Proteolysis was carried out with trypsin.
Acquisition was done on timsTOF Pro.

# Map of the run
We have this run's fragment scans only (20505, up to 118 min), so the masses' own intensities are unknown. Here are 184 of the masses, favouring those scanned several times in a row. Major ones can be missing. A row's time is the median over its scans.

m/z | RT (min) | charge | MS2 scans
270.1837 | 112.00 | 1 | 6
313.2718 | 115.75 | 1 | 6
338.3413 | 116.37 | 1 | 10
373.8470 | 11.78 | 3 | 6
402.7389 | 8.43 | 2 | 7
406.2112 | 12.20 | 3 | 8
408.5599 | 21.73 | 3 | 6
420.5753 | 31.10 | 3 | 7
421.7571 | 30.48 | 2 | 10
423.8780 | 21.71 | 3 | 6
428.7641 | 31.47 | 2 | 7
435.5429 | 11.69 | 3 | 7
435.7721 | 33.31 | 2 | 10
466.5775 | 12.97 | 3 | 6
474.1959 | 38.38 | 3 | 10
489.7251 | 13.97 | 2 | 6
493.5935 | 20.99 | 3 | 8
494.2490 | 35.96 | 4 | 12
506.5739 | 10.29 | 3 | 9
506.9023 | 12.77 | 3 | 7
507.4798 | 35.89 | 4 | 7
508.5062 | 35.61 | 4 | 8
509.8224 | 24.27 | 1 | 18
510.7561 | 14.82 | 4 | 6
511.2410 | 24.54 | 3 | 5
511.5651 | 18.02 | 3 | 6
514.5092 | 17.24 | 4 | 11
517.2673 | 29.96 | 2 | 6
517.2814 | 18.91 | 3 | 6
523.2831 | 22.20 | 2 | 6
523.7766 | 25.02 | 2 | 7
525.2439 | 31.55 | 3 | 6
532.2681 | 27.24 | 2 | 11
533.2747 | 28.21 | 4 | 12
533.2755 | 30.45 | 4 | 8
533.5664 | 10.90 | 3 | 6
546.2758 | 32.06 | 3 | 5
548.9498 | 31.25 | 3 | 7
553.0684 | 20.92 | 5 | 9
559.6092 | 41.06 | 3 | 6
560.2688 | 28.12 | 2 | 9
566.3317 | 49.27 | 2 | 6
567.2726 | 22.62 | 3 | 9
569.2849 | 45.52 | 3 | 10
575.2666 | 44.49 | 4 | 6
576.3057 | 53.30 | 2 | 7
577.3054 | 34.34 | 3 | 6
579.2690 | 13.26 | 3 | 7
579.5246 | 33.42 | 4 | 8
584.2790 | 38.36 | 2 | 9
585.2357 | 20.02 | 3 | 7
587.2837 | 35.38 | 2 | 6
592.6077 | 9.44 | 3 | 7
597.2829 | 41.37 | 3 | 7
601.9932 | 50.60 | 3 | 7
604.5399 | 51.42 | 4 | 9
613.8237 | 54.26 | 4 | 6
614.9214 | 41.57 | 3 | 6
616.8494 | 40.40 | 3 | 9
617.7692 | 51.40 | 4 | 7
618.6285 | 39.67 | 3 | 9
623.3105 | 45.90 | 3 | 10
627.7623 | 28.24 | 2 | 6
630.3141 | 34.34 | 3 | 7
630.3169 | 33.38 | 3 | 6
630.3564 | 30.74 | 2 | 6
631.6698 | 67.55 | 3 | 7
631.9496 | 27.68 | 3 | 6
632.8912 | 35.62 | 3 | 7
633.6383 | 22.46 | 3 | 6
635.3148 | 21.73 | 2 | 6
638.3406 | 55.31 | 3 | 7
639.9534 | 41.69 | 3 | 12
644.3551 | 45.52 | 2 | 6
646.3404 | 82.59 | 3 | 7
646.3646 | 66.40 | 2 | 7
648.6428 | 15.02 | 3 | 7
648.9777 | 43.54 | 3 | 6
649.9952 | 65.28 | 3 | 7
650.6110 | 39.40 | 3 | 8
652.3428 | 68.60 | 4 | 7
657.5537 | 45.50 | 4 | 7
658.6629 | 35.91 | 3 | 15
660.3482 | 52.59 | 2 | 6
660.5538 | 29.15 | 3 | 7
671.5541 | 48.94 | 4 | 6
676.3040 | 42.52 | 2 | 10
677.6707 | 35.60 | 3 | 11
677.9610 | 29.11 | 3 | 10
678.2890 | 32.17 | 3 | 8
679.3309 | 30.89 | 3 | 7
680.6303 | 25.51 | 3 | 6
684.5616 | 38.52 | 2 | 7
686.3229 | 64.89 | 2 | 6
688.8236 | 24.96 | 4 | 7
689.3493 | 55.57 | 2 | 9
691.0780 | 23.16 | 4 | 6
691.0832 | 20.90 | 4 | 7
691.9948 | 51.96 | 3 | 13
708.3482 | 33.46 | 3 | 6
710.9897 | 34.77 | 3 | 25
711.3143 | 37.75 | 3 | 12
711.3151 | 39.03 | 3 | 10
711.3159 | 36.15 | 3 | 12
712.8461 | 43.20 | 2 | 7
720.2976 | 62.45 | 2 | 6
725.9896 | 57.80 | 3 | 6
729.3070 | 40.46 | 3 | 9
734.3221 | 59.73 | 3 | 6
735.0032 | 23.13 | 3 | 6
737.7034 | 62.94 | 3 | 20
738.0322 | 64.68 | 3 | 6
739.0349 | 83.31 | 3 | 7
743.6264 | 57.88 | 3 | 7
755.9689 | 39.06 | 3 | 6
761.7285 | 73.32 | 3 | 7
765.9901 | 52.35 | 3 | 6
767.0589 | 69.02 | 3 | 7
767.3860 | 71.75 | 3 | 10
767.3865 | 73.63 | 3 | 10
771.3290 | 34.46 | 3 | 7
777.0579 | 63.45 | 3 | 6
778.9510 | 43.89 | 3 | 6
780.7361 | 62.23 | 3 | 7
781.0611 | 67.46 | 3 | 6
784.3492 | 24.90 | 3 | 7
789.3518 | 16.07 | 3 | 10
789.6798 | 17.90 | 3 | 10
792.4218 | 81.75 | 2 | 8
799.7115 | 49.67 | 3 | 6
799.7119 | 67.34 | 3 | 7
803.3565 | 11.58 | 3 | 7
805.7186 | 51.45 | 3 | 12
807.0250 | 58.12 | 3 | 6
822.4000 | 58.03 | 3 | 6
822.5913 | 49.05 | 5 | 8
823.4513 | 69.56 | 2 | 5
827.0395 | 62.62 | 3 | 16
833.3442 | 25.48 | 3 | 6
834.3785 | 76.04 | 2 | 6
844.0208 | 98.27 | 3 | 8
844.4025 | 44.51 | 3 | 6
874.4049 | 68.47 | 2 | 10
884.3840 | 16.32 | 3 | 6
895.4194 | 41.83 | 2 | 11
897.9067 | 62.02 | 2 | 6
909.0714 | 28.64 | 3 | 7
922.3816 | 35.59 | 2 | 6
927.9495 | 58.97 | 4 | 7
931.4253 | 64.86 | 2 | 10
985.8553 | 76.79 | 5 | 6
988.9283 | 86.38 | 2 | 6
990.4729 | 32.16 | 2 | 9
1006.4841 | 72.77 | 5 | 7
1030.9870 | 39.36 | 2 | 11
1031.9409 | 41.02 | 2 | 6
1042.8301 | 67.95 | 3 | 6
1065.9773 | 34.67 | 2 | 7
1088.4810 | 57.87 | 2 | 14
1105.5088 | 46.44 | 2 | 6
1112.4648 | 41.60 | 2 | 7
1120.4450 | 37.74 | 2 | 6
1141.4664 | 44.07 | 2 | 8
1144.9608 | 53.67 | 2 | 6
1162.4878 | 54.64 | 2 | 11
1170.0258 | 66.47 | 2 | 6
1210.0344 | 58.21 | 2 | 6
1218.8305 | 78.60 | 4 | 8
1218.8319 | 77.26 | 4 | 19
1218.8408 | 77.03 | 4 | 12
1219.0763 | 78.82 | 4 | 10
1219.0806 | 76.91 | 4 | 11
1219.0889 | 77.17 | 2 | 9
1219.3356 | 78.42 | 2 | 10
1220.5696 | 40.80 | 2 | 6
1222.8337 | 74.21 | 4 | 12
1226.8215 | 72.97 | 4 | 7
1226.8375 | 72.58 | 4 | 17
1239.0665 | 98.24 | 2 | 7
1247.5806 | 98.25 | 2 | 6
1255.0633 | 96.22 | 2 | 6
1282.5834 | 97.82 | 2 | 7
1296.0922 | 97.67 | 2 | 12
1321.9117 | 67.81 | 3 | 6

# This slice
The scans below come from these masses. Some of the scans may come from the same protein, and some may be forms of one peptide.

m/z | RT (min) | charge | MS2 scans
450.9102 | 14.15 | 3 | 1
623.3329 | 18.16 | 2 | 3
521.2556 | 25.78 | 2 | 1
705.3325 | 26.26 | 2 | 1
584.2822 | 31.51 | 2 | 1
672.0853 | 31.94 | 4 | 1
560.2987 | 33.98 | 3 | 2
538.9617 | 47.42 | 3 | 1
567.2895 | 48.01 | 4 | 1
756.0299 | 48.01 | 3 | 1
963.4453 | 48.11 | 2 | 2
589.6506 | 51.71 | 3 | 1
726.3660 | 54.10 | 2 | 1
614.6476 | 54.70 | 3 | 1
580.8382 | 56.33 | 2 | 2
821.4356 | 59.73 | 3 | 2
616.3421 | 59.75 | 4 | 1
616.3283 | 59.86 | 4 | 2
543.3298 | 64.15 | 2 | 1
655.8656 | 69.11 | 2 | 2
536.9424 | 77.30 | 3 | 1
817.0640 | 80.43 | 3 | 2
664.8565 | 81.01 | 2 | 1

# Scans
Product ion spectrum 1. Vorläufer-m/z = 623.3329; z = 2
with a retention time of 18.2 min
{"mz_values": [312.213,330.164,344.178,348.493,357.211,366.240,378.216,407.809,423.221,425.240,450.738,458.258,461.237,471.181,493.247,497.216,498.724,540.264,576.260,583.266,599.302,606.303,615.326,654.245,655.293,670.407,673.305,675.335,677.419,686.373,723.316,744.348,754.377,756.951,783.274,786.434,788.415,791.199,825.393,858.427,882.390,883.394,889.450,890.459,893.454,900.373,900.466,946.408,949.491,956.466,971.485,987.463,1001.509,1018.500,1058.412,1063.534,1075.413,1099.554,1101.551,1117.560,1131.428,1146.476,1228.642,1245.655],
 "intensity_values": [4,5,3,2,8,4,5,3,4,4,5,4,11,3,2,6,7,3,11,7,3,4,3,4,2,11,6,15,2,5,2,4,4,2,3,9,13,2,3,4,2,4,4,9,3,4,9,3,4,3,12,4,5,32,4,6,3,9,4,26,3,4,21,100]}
Annotation:
1245.66 → parent
1018.50 → y11
1117.56 → y12
971.49 → b10
461.24 → y5
1099.55 → b12
357.21 → b3
889.45 → y10
Candidates:
* KVENGISGGEAGK, low, 45%

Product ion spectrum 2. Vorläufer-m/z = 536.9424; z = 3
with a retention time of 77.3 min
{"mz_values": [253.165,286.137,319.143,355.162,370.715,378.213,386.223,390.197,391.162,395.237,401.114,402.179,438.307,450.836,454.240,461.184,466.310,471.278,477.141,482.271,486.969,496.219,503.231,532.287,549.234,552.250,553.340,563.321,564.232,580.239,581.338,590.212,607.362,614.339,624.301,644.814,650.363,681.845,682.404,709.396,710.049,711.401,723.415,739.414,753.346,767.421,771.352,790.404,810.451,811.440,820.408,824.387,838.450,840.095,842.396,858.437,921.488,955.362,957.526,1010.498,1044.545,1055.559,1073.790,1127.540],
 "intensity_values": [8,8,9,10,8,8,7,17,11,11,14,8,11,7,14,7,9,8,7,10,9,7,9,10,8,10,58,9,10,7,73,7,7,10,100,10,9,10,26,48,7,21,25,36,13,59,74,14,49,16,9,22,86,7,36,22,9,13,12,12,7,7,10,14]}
Annotation:
624.30 → y6
838.45 → b7
771.35 → y7
581.34 → b5
767.42 → b6
553.34 → a5
842.40 → y8
824.39 → y8-H2O
390.20 → y4
454.24 → internal PVWA
1127.54 → y10
753.35 → y7-H2O
391.16 → internal FGGE
681.85 → y12-H2O(2+)
482.27 → b4
466.31 → internal LRPV
563.32 → b5-H2O
Candidates:
* DLRPVWAFSFGGEK, fairly high, 90%

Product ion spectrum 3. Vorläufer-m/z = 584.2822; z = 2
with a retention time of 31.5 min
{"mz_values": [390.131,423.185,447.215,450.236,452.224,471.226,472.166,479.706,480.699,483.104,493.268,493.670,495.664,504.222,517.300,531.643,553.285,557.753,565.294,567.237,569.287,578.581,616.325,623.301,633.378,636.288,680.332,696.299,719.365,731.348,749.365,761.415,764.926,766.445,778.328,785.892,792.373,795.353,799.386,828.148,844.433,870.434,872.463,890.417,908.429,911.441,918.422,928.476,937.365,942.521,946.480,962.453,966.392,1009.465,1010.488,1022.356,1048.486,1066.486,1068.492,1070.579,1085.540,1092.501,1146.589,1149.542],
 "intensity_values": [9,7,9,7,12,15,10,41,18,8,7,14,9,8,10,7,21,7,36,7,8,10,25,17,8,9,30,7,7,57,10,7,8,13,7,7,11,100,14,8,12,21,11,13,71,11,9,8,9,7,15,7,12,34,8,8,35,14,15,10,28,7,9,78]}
Annotation:
795.35 → y7
908.43 → y8
565.29 → y5
1048.49 → y10-H2O
680.33 → y6
616.33 → y6-CH4SO
799.39 → b8-H2O
890.42 → y8-H2O
452.22 → y4
844.43 → y8-CH4SO
778.33 → y7-NH3
Candidates:
* TGTIDDLTGM(+15.99)K, high, 99%

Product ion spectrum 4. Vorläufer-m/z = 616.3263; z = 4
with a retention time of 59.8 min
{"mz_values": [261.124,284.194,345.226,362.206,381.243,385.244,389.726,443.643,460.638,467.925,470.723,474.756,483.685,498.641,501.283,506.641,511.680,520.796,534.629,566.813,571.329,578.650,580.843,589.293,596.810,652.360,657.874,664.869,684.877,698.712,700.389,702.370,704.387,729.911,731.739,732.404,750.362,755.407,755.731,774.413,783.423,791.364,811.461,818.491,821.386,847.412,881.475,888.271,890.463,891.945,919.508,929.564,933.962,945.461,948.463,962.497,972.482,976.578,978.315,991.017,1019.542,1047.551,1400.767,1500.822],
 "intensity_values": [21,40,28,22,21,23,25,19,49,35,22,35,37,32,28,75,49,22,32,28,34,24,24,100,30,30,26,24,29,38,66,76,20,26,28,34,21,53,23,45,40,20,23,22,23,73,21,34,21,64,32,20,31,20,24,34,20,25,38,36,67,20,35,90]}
Annotation:
589.29 → y5
1500.82 → b14
702.37 → y6
891.95 → y15(2+)
755.41 → y20(3+)
284.19 → internal AVL
698.71 → y18(3+)
991.02 → y17(2+)
962.50 → y8
731.74 → y19(3+)
345.23 → y3
1047.55 → y18(2+)
945.46 → y8-NH3
Candidates:
* TPAVLVVHENRGLNPYIEDVAR, fairly high, 90%

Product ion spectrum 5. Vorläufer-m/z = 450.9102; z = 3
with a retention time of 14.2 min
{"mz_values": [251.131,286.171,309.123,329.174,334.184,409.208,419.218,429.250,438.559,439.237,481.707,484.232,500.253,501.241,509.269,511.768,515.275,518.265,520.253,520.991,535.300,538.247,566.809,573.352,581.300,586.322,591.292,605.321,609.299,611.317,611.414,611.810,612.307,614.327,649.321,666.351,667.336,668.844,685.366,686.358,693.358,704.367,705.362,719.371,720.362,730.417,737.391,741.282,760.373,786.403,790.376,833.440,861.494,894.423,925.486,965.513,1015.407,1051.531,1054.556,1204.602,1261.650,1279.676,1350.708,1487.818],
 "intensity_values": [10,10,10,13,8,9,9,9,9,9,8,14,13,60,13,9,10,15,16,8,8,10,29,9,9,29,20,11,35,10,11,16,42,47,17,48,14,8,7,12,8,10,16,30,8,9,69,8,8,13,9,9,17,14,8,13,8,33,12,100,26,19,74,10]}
Annotation:
1204.60 → b11
1350.71 → parent
737.39 → y6
501.24 → b5
666.35 → y5
614.33 → b6
719.37 → y6-H2O
1261.65 → y11-H2O
1279.68 → y11
649.32 → y5-NH3
520.25 → internal TRFD
786.40 → b8
965.51 → y8
511.77 → y9(2+)
409.21 → y3
581.30 → y10-NH3(2+)
833.44 → y7-NH3
334.18 → b7-H2O(2+)
720.36 → y6-NH3
925.49 → b9-NH3
685.37 → b7
Candidates:
* ATRGDIATRFDK, high, 99%

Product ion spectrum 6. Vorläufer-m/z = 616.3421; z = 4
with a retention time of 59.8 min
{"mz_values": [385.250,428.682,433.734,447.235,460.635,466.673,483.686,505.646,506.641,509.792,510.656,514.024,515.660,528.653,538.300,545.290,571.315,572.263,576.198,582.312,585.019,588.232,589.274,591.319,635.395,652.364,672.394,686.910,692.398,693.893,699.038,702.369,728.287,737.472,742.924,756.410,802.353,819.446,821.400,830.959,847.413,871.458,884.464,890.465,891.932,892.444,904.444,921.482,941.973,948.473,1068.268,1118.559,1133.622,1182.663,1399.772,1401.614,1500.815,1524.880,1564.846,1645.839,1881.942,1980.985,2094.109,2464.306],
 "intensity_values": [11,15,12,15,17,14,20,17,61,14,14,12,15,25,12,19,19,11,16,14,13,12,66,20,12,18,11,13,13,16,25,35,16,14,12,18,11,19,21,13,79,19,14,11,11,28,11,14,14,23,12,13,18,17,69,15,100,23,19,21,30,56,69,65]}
Same precursor as scan 4 and at about the same time. Shared peaks include that scan's b14, y6 and y15(2+).
Annotation:
1500.82 → b14
847.41 → y7-H2O
2094.11 → y18
1980.99 → y17
702.37 → y6
1881.94 → y16
1645.84 → y14
693.89 → b13(2+)
572.26 → y5-NH3
891.93 → y15(2+)
Candidates:
* TPAVLVVHENRGLNPYIEDVAR, fairly high, 90%

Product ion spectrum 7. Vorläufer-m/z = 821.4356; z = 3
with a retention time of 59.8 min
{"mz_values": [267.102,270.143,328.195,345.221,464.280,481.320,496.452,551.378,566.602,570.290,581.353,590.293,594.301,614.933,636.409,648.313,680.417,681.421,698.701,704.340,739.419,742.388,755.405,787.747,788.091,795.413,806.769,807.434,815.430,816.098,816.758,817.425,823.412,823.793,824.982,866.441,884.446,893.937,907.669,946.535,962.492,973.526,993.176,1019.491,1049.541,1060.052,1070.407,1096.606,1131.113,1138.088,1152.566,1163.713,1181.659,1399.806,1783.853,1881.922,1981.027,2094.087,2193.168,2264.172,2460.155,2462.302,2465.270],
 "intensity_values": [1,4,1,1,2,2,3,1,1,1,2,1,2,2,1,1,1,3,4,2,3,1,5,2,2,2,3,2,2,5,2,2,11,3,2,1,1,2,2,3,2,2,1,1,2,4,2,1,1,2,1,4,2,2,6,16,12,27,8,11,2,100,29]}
The same neutral mass as scan 4, in a different charge state and at about the same time. Recurring here: scan 4's y3, y8 and y20(3+).
Annotation:
2462.30 → parent
2094.09 → y18
1881.92 → y16
1981.03 → y17
2264.17 → y20
823.41 → y14(2+)
2193.17 → y19
755.41 → y20(3+)
270.14 → b3
946.54 → b9
815.43 → parent-H2O(3+)
581.35 → b6
464.28 → b5-H2O
962.49 → y8
328.20 → y3-NH3
742.39 → b14-NH3(2+)
345.22 → y3
680.42 → b7
Candidates:
* TPAVLVVHENRGLNPYIEDVAR, fairly high, 90%

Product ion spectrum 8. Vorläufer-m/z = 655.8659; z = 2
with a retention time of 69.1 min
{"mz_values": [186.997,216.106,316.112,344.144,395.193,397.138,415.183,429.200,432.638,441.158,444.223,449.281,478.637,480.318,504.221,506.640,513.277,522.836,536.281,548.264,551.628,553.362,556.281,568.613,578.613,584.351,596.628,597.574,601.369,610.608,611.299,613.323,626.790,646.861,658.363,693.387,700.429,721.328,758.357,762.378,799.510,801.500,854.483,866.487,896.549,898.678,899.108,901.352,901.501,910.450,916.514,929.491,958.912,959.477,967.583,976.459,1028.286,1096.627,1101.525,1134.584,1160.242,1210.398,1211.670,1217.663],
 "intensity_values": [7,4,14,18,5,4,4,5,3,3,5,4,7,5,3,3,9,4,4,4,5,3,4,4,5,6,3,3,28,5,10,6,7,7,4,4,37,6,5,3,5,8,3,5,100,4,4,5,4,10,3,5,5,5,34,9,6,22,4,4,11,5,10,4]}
Annotation:
896.55 → y8
700.43 → y6
967.58 → y9
601.37 → y5
1096.63 → y10
344.14 → b3
316.11 → internal DEA
611.30 → b6
1211.67 → y11
646.86 → parent-H2O(2+)
584.35 → y5-NH3
799.51 → y7
480.32 → internal PVVAL
415.18 → b4
Candidates:
* VDEAPVVALIER, high, 99%

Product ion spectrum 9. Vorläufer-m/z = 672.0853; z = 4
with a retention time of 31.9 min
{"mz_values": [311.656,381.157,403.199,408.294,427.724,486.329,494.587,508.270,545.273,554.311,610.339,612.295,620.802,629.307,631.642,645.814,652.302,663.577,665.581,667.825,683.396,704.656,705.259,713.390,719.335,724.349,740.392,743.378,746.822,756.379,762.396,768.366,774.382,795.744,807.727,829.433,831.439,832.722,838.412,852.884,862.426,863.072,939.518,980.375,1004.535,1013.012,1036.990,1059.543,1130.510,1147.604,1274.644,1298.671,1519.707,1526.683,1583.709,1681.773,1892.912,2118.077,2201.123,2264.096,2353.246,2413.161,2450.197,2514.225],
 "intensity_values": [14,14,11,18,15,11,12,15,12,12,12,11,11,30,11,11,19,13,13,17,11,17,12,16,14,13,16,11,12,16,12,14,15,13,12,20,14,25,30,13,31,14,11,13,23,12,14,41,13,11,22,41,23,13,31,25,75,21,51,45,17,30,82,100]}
Annotation:
1892.91 → y18
1059.54 → y20(2+)
1583.71 → y15
838.41 → y23(3+)
629.31 → b12-NH3(2+)
1519.71 → y15-CH4SO
1274.64 → b12
2118.08 → y20
667.83 → parent-NH3(4+)
713.39 → y6
1526.68 → y14
620.80 → y11(2+)
939.52 → b9-CH4SO
631.64 → y18(3+)
403.20 → b4-H2O
612.30 → y11-NH3(2+)
Candidates:
* TATFM(+15.99)PKPIVGDNGSGM(+15.99)HVHQSLTK, fairly high, 90%

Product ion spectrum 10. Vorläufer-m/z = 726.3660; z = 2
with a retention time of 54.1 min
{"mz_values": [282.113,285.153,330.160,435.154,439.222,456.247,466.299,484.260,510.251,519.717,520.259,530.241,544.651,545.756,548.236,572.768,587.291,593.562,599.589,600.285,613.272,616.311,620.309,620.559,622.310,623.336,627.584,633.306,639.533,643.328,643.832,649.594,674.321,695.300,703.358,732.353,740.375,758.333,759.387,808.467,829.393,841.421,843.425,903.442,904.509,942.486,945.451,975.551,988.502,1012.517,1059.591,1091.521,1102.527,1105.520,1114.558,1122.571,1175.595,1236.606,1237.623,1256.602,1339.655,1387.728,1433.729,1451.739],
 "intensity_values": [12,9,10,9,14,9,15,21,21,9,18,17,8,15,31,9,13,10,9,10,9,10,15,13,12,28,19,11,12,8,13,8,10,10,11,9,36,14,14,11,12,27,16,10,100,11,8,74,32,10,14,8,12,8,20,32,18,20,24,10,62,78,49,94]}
Annotation:
904.51 → y8
1451.74 → parent
975.55 → y9
740.38 → b7-H2O
1122.57 → y10
548.24 → b5
623.34 → y5
1237.62 → y11
510.25 → y4
466.30 → internal PLAIA
439.22 → y3
829.39 → b8
942.49 → b9
330.16 → b3
435.15 → internal TDM(+15.99)A
Candidates:
* LTDM(+15.99)APLAIAYEK, high, 99%

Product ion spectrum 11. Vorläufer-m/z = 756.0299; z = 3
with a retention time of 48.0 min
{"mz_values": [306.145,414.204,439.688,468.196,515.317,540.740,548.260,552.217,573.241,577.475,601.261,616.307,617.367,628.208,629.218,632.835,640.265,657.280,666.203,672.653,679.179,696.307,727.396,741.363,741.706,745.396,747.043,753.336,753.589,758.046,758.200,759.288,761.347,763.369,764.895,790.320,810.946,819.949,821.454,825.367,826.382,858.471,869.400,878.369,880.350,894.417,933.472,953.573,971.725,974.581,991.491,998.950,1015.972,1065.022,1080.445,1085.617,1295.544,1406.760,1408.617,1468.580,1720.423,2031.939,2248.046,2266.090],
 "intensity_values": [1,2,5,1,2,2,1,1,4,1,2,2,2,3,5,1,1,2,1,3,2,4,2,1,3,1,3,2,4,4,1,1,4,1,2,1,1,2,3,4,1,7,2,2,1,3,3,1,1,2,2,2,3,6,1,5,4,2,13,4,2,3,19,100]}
Annotation:
2266.09 → parent
1408.62 → b12
858.47 → y8
1065.02 → y19(2+)
439.69 → b7(2+)
1085.62 → y10
761.35 → b13(2+)
1295.54 → b11
696.31 → b12-NH3(2+)
628.21 → b5
727.40 → y7-H2O
878.37 → b7
819.95 → y15(2+)
540.74 → b9(2+)
515.32 → y5
810.95 → y15-H2O(2+)
745.40 → y7
953.57 → y9-H2O
1080.45 → b9
Candidates:
* HSQC(+57.02)DLHTTTNILETPLASK, fairly high, 90%

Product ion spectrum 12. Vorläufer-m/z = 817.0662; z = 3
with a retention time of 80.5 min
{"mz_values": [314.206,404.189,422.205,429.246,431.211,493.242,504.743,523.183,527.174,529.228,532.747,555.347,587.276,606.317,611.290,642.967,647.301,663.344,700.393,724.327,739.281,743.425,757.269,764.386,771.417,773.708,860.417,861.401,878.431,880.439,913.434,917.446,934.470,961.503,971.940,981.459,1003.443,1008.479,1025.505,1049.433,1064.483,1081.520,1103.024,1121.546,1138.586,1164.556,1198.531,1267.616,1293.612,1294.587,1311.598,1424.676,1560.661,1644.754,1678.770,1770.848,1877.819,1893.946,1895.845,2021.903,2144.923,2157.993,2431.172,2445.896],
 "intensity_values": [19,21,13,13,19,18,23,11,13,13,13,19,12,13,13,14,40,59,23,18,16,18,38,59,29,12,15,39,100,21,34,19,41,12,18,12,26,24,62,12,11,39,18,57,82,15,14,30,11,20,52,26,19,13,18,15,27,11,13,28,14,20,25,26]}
Annotation:
878.43 → y8
1138.59 → y10
1025.51 → y9
663.34 → y6
764.39 → y7
1121.55 → y10-NH3
1311.60 → b11
934.47 → b8
861.40 → y8-NH3
1081.52 → b9
1267.62 → y11
771.42 → b7
1877.82 → y16-NH3
1003.44 → y17-NH3(2+)
1424.68 → b12
1008.48 → y9-NH3
700.39 → y7-CH4SO
504.74 → y9-NH3(2+)
1294.59 → b11-NH3
314.21 → b3
555.35 → b5
917.45 → b8-NH3
431.21 → y8-NH3(2+)
493.24 → y4
743.43 → a7
1103.02 → y19-H2O(2+)
1678.77 → y14
1164.56 → b10-H2O
860.42 → y8-H2O
527.17 → internal SEYM(+15.99)
422.21 → y3
606.32 → y5
961.50 → y9-CH4SO
1293.61 → b11-H2O
1064.48 → b9-NH3
Candidates:
* LISLQSEYM(+15.99)TELFNTGIAQM(+15.99)K, high, 99%

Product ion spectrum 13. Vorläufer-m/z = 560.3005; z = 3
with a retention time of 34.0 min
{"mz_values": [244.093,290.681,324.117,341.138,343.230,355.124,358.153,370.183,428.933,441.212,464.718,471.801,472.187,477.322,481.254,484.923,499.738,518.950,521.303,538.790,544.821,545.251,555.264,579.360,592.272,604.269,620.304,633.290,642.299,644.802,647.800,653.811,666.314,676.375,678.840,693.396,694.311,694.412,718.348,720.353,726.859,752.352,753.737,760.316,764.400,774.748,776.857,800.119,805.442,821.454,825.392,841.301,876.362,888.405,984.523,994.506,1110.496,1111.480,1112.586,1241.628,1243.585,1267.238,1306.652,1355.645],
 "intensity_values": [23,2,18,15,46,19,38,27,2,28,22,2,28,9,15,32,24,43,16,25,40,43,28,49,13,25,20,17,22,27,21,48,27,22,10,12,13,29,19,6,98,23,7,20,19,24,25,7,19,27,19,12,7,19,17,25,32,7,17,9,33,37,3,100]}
Annotation:
1355.65 → y11
726.86 → y12(2+)
579.36 → y5
343.23 → y3
821.45 → y7
676.38 → y6-NH3
760.32 → internal PNEQYQ
718.35 → y12-NH3(2+)
1112.59 → y9
984.52 → y8
693.40 → y6
1241.63 → y10
Candidates:
* LLPNEQYQNVHPVK, high, 99%

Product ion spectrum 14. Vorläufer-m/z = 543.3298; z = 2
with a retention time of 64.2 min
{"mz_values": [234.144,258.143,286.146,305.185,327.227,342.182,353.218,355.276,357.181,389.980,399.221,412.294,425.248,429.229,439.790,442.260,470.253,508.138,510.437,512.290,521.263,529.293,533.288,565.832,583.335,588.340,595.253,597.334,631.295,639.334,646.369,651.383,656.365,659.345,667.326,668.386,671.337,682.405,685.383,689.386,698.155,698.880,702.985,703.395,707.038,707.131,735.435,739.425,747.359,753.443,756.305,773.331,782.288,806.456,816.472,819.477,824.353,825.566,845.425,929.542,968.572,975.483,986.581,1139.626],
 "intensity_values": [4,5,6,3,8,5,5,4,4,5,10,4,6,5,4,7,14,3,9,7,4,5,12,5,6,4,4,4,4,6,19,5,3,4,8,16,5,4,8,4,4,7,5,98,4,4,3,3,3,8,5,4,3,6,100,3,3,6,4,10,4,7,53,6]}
Annotation:
816.47 → y8
703.40 → y7
986.58 → y10
646.37 → y6
668.39 → b7
533.29 → y5
929.54 → y9
399.22 → internal IGLD
685.38 → y7-H2O
258.14 → y5-H2O(2+)
234.14 → y2
968.57 → y10-H2O
305.19 → y3
Candidates:
* VGIIGLDIASK, high, 99%

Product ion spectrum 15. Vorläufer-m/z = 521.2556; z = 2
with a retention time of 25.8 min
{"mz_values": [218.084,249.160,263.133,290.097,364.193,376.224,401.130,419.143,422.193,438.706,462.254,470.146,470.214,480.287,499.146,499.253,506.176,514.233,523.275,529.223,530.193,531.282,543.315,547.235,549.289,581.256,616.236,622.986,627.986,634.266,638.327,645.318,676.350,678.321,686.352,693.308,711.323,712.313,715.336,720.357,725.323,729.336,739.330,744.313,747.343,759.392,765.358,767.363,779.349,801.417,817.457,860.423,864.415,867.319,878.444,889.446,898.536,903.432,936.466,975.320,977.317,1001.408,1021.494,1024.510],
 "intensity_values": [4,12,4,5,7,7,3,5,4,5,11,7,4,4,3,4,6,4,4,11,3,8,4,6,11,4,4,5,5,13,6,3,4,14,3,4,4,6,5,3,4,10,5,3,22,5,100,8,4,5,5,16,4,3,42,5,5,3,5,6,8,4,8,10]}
Annotation:
765.36 → y7
878.44 → y8
747.34 → y7-H2O
860.42 → y8-H2O
678.32 → y6
249.16 → a2
462.25 → y4
549.29 → y5
531.28 → y5-H2O
364.19 → b3
290.10 → internal SSD
Candidates:
* YLSESSDKL, high, 99%

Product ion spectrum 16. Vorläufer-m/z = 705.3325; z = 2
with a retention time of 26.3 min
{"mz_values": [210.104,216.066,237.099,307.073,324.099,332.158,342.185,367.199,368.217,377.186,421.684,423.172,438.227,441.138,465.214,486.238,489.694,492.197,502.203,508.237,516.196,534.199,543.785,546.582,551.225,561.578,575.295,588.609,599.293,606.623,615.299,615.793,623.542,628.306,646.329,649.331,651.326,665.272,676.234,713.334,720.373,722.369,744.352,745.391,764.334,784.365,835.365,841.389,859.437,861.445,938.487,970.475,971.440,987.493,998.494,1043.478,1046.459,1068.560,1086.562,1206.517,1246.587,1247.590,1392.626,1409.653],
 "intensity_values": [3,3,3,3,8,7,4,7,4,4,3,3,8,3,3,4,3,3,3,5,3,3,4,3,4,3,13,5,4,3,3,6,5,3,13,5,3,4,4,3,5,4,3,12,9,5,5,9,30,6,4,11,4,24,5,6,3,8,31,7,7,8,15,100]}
Annotation:
1409.65 → parent
1086.56 → y10
859.44 → y8
987.49 → y9
646.33 → y6
575.30 → y5
745.39 → y7
970.48 → y9-NH3
764.33 → b6
438.23 → y4
324.10 → b2
1247.59 → y11 isotope
1206.52 → b10
367.20 → y3
1246.59 → y11
1043.48 → b9
835.37 → b7
551.23 → b4
543.79 → y10(2+)
665.27 → b5
615.30 → y11-NH3(2+)
423.17 → b3
534.20 → b4-NH3
502.20 → internal C(+57.02)VQN
Candidates:
* YC(+57.02)VQNVAHAYGK, medium, 75%

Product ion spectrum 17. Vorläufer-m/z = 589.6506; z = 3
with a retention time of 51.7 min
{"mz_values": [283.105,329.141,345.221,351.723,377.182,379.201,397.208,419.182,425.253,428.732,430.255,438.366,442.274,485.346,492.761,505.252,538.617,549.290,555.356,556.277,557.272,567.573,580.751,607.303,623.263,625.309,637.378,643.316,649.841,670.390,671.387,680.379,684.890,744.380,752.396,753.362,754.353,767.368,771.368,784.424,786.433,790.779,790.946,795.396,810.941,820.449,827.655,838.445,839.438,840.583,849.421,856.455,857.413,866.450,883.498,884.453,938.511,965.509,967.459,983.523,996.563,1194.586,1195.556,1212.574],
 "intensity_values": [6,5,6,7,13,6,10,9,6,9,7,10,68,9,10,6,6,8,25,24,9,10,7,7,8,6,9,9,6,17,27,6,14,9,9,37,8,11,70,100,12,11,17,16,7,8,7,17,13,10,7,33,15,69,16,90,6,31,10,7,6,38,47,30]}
Annotation:
784.42 → y7
884.45 → b8
771.37 → b7
866.45 → b8-H2O
442.27 → y4
1195.56 → b11-NH3
1194.59 → b11-H2O
753.36 → b7-H2O
856.46 → a8
965.51 → b9-H2O
1212.57 → b11
555.36 → y5
556.28 → b5
670.39 → y6
790.95 → y14(2+)
883.50 → y8
377.18 → b7-H2O(2+)
643.32 → b6
754.35 → b7-NH3
549.29 → b10(2+)
983.52 → b9
810.94 → y15-NH3(2+)
625.31 → b6-H2O
283.11 → b3-H2O
345.22 → y3
996.56 → y9
425.25 → y4-NH3
329.14 → internal VND
Candidates:
* EGNVRSQIVNDLPLGR, high, 99%

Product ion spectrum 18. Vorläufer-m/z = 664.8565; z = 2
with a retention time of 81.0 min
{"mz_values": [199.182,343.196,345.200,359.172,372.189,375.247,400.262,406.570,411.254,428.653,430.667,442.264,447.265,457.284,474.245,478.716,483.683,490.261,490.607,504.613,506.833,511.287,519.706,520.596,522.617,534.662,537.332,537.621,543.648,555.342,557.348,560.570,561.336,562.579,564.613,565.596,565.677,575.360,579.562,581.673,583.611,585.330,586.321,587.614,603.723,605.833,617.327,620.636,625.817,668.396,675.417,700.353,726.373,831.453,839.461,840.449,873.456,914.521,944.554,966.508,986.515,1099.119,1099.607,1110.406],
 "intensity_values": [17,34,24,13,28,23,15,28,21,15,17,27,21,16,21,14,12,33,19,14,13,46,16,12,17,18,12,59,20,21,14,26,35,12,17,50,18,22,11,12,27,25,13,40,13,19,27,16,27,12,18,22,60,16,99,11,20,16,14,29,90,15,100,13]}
Annotation:
1099.61 → y9
839.46 → y7
986.52 → y8
726.37 → y6
511.29 → y4
343.20 → b3
490.26 → b4
442.26 → internal LSQI
585.33 → b5-H2O
605.83 → y10-NH3(2+)
586.32 → b5-NH3
Candidates:
* TQLFLSQILEH, high, 99%

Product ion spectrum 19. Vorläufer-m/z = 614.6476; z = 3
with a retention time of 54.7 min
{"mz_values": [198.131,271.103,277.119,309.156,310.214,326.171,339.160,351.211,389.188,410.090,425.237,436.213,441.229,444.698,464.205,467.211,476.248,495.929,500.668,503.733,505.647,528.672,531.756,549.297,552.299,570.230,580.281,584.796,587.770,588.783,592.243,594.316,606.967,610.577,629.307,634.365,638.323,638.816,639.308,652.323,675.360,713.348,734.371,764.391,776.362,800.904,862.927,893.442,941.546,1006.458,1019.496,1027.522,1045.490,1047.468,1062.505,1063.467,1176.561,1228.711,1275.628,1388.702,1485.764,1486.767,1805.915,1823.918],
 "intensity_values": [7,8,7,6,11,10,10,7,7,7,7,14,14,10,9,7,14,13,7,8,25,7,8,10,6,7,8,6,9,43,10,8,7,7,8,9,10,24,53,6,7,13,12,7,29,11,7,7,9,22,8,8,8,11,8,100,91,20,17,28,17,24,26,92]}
Annotation:
1063.47 → y9
1176.56 → y10
639.31 → y5
588.78 → y10(2+)
776.36 → y6
1388.70 → y12
1486.77 → y13 isotope
1006.46 → y8
1275.63 → y11
1485.76 → y13
476.25 → y4
436.21 → b4-H2O
495.93 → y13(3+)
734.37 → y13-H2O(2+)
800.90 → y14(2+)
310.21 → internal PLV
339.16 → b3-H2O
444.70 → y7-NH3(2+)
638.32 → y11(2+)
549.30 → b5-H2O
326.17 → internal LDP
580.28 → y10-NH3(2+)
629.31 → y11-H2O(2+)
503.73 → y8(2+)
425.24 → internal DPLV
Candidates:
* QLDPLVIGTEHYETAR, high, 99%

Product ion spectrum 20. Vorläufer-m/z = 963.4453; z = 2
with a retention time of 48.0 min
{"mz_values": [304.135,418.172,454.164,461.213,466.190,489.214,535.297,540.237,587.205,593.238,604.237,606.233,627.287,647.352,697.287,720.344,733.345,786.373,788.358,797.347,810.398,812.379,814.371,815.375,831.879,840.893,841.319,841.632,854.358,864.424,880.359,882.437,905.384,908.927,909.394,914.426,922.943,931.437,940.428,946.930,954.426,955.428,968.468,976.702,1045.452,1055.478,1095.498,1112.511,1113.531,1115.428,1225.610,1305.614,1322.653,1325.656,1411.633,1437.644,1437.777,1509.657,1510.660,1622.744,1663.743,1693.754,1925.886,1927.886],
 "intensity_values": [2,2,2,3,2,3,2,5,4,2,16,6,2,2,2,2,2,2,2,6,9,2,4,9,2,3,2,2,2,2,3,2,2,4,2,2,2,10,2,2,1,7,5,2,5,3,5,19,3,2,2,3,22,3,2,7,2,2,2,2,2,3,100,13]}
Annotation:
1925.89 → parent
1322.65 → y13
1112.51 → y11
604.24 → b6
810.40 → y7
797.35 → b8-NH3
968.47 → y9
1045.45 → b11
540.24 → b6-CH4SO
1095.50 → y11-NH3
587.21 → b6-NH3
814.37 → b8
489.21 → b5
461.21 → a5
1305.61 → y13-NH3
418.17 → b4
786.37 → a8
1622.74 → y16
1225.61 → y12
304.14 → b3
940.43 → b10-H2O
854.36 → b9-NH3
831.88 → y17-NH3(2+)
864.42 → y8-NH3
954.43 → parent-H2O(2+)
Candidates:
* M(+15.99)VGNADPIGSSAYNDALSK, high, 99%

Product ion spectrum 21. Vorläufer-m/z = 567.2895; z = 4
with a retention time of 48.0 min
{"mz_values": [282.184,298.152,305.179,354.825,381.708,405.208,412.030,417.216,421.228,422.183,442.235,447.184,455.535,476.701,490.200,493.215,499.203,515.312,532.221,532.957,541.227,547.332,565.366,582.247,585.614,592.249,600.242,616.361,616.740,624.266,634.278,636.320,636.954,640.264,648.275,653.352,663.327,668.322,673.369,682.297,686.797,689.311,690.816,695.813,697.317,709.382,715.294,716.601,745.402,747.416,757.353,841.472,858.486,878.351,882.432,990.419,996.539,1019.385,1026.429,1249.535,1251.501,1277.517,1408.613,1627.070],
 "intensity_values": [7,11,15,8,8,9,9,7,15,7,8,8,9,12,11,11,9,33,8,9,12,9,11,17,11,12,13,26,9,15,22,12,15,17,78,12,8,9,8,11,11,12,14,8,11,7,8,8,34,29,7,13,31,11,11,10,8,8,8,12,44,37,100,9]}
Same neutral mass as scan 11, at another charge and at about the same time. Shared peaks include scan 11's b7, b12, y5, y7 and y8.
Annotation:
1408.61 → b12
648.28 → b11(2+)
1277.52 → b11-H2O
745.40 → y7
515.31 → y5
858.49 → y8
616.36 → y6
582.25 → b10-H2O(2+)
305.18 → y3
490.20 → b8(2+)
878.35 → b7
Candidates:
* HSQC(+57.02)DLHTTTNILETPLASK, fairly high, 90%

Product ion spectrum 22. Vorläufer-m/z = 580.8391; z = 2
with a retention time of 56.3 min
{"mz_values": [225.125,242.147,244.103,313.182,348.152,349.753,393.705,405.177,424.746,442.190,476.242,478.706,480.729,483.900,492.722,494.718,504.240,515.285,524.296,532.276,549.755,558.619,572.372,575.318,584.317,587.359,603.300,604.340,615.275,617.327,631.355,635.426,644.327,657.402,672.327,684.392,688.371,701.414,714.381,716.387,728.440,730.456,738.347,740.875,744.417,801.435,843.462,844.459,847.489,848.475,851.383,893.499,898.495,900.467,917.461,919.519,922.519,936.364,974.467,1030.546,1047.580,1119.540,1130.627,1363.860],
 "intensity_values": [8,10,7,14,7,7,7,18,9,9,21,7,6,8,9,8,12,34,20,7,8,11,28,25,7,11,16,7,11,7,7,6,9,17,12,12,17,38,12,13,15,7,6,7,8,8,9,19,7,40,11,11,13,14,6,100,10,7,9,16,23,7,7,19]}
Annotation:
919.52 → y9
848.48 → y8
701.41 → y7
515.29 → y10-H2O(2+)
572.37 → y6
1047.58 → y10
524.30 → y10(2+)
844.46 → b8
405.18 → internal AFEG
1030.55 → y10-NH3
313.18 → b3
684.39 → y7-NH3
242.15 → b2
424.75 → y8(2+)
225.13 → b2-NH3
348.15 → internal AFE
Candidates:
* LQAFEGVVIGK, high, 99%

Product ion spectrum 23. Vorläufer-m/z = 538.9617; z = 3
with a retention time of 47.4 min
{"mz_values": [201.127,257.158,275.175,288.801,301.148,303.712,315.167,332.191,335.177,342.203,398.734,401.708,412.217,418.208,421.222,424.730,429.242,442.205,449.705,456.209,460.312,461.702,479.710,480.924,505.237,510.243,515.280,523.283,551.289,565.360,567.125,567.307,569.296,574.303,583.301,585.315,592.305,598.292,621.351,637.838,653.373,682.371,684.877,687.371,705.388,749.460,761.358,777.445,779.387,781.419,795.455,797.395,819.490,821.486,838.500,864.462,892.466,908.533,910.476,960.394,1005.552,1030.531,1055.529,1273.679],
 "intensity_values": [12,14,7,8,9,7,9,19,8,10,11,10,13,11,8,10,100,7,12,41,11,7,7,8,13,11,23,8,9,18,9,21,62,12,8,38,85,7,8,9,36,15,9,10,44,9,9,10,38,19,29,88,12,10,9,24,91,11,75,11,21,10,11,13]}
Annotation:
429.24 → y4
892.47 → b8-H2O
797.40 → b7
592.31 → y5
910.48 → b8
705.39 → y6
456.21 → internal KDPD
779.39 → b7-H2O
585.32 → b5
567.31 → b5-H2O
1005.55 → b9-H2O
332.19 → y3
682.37 → b6
257.16 → y2-H2O
1273.68 → y11
412.22 → y4-NH3
201.13 → a2
1030.53 → y9
342.20 → b3
315.17 → y3-NH3
684.88 → y12-H2O(2+)
275.18 → y2
Candidates:
* EVIKDPDLIYPGQK, high, 99%

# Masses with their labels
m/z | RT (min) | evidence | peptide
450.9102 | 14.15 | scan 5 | ATRGDIATRFDK
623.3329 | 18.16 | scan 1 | KVENGISGGEAGK (only a guess)
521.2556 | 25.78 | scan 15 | YLSESSDKL
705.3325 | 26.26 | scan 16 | YC(+57.02)VQNVAHAYGK (uncertain)
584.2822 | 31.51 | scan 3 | TGTIDDLTGM(+15.99)K
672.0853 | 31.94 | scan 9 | TATFM(+15.99)PKPIVGDNGSGM(+15.99)HVHQSLTK
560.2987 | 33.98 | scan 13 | LLPNEQYQNVHPVK
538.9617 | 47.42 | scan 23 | EVIKDPDLIYPGQK
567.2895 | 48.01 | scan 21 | HSQC(+57.02)DLHTTTNILETPLASK
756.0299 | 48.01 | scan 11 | HSQC(+57.02)DLHTTTNILETPLASK
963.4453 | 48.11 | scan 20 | M(+15.99)VGNADPIGSSAYNDALSK
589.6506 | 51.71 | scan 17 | EGNVRSQIVNDLPLGR
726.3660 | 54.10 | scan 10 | LTDM(+15.99)APLAIAYEK
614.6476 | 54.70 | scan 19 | QLDPLVIGTEHYETAR
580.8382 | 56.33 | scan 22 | LQAFEGVVIGK
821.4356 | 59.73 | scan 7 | TPAVLVVHENRGLNPYIEDVAR
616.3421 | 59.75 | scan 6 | TPAVLVVHENRGLNPYIEDVAR
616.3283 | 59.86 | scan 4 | TPAVLVVHENRGLNPYIEDVAR
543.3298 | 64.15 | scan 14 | VGIIGLDIASK
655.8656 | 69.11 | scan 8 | VDEAPVVALIER
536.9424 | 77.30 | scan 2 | DLRPVWAFSFGGEK
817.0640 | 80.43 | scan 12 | LISLQSEYM(+15.99)TELFNTGIAQM(+15.99)K
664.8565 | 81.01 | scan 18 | TQLFLSQILEH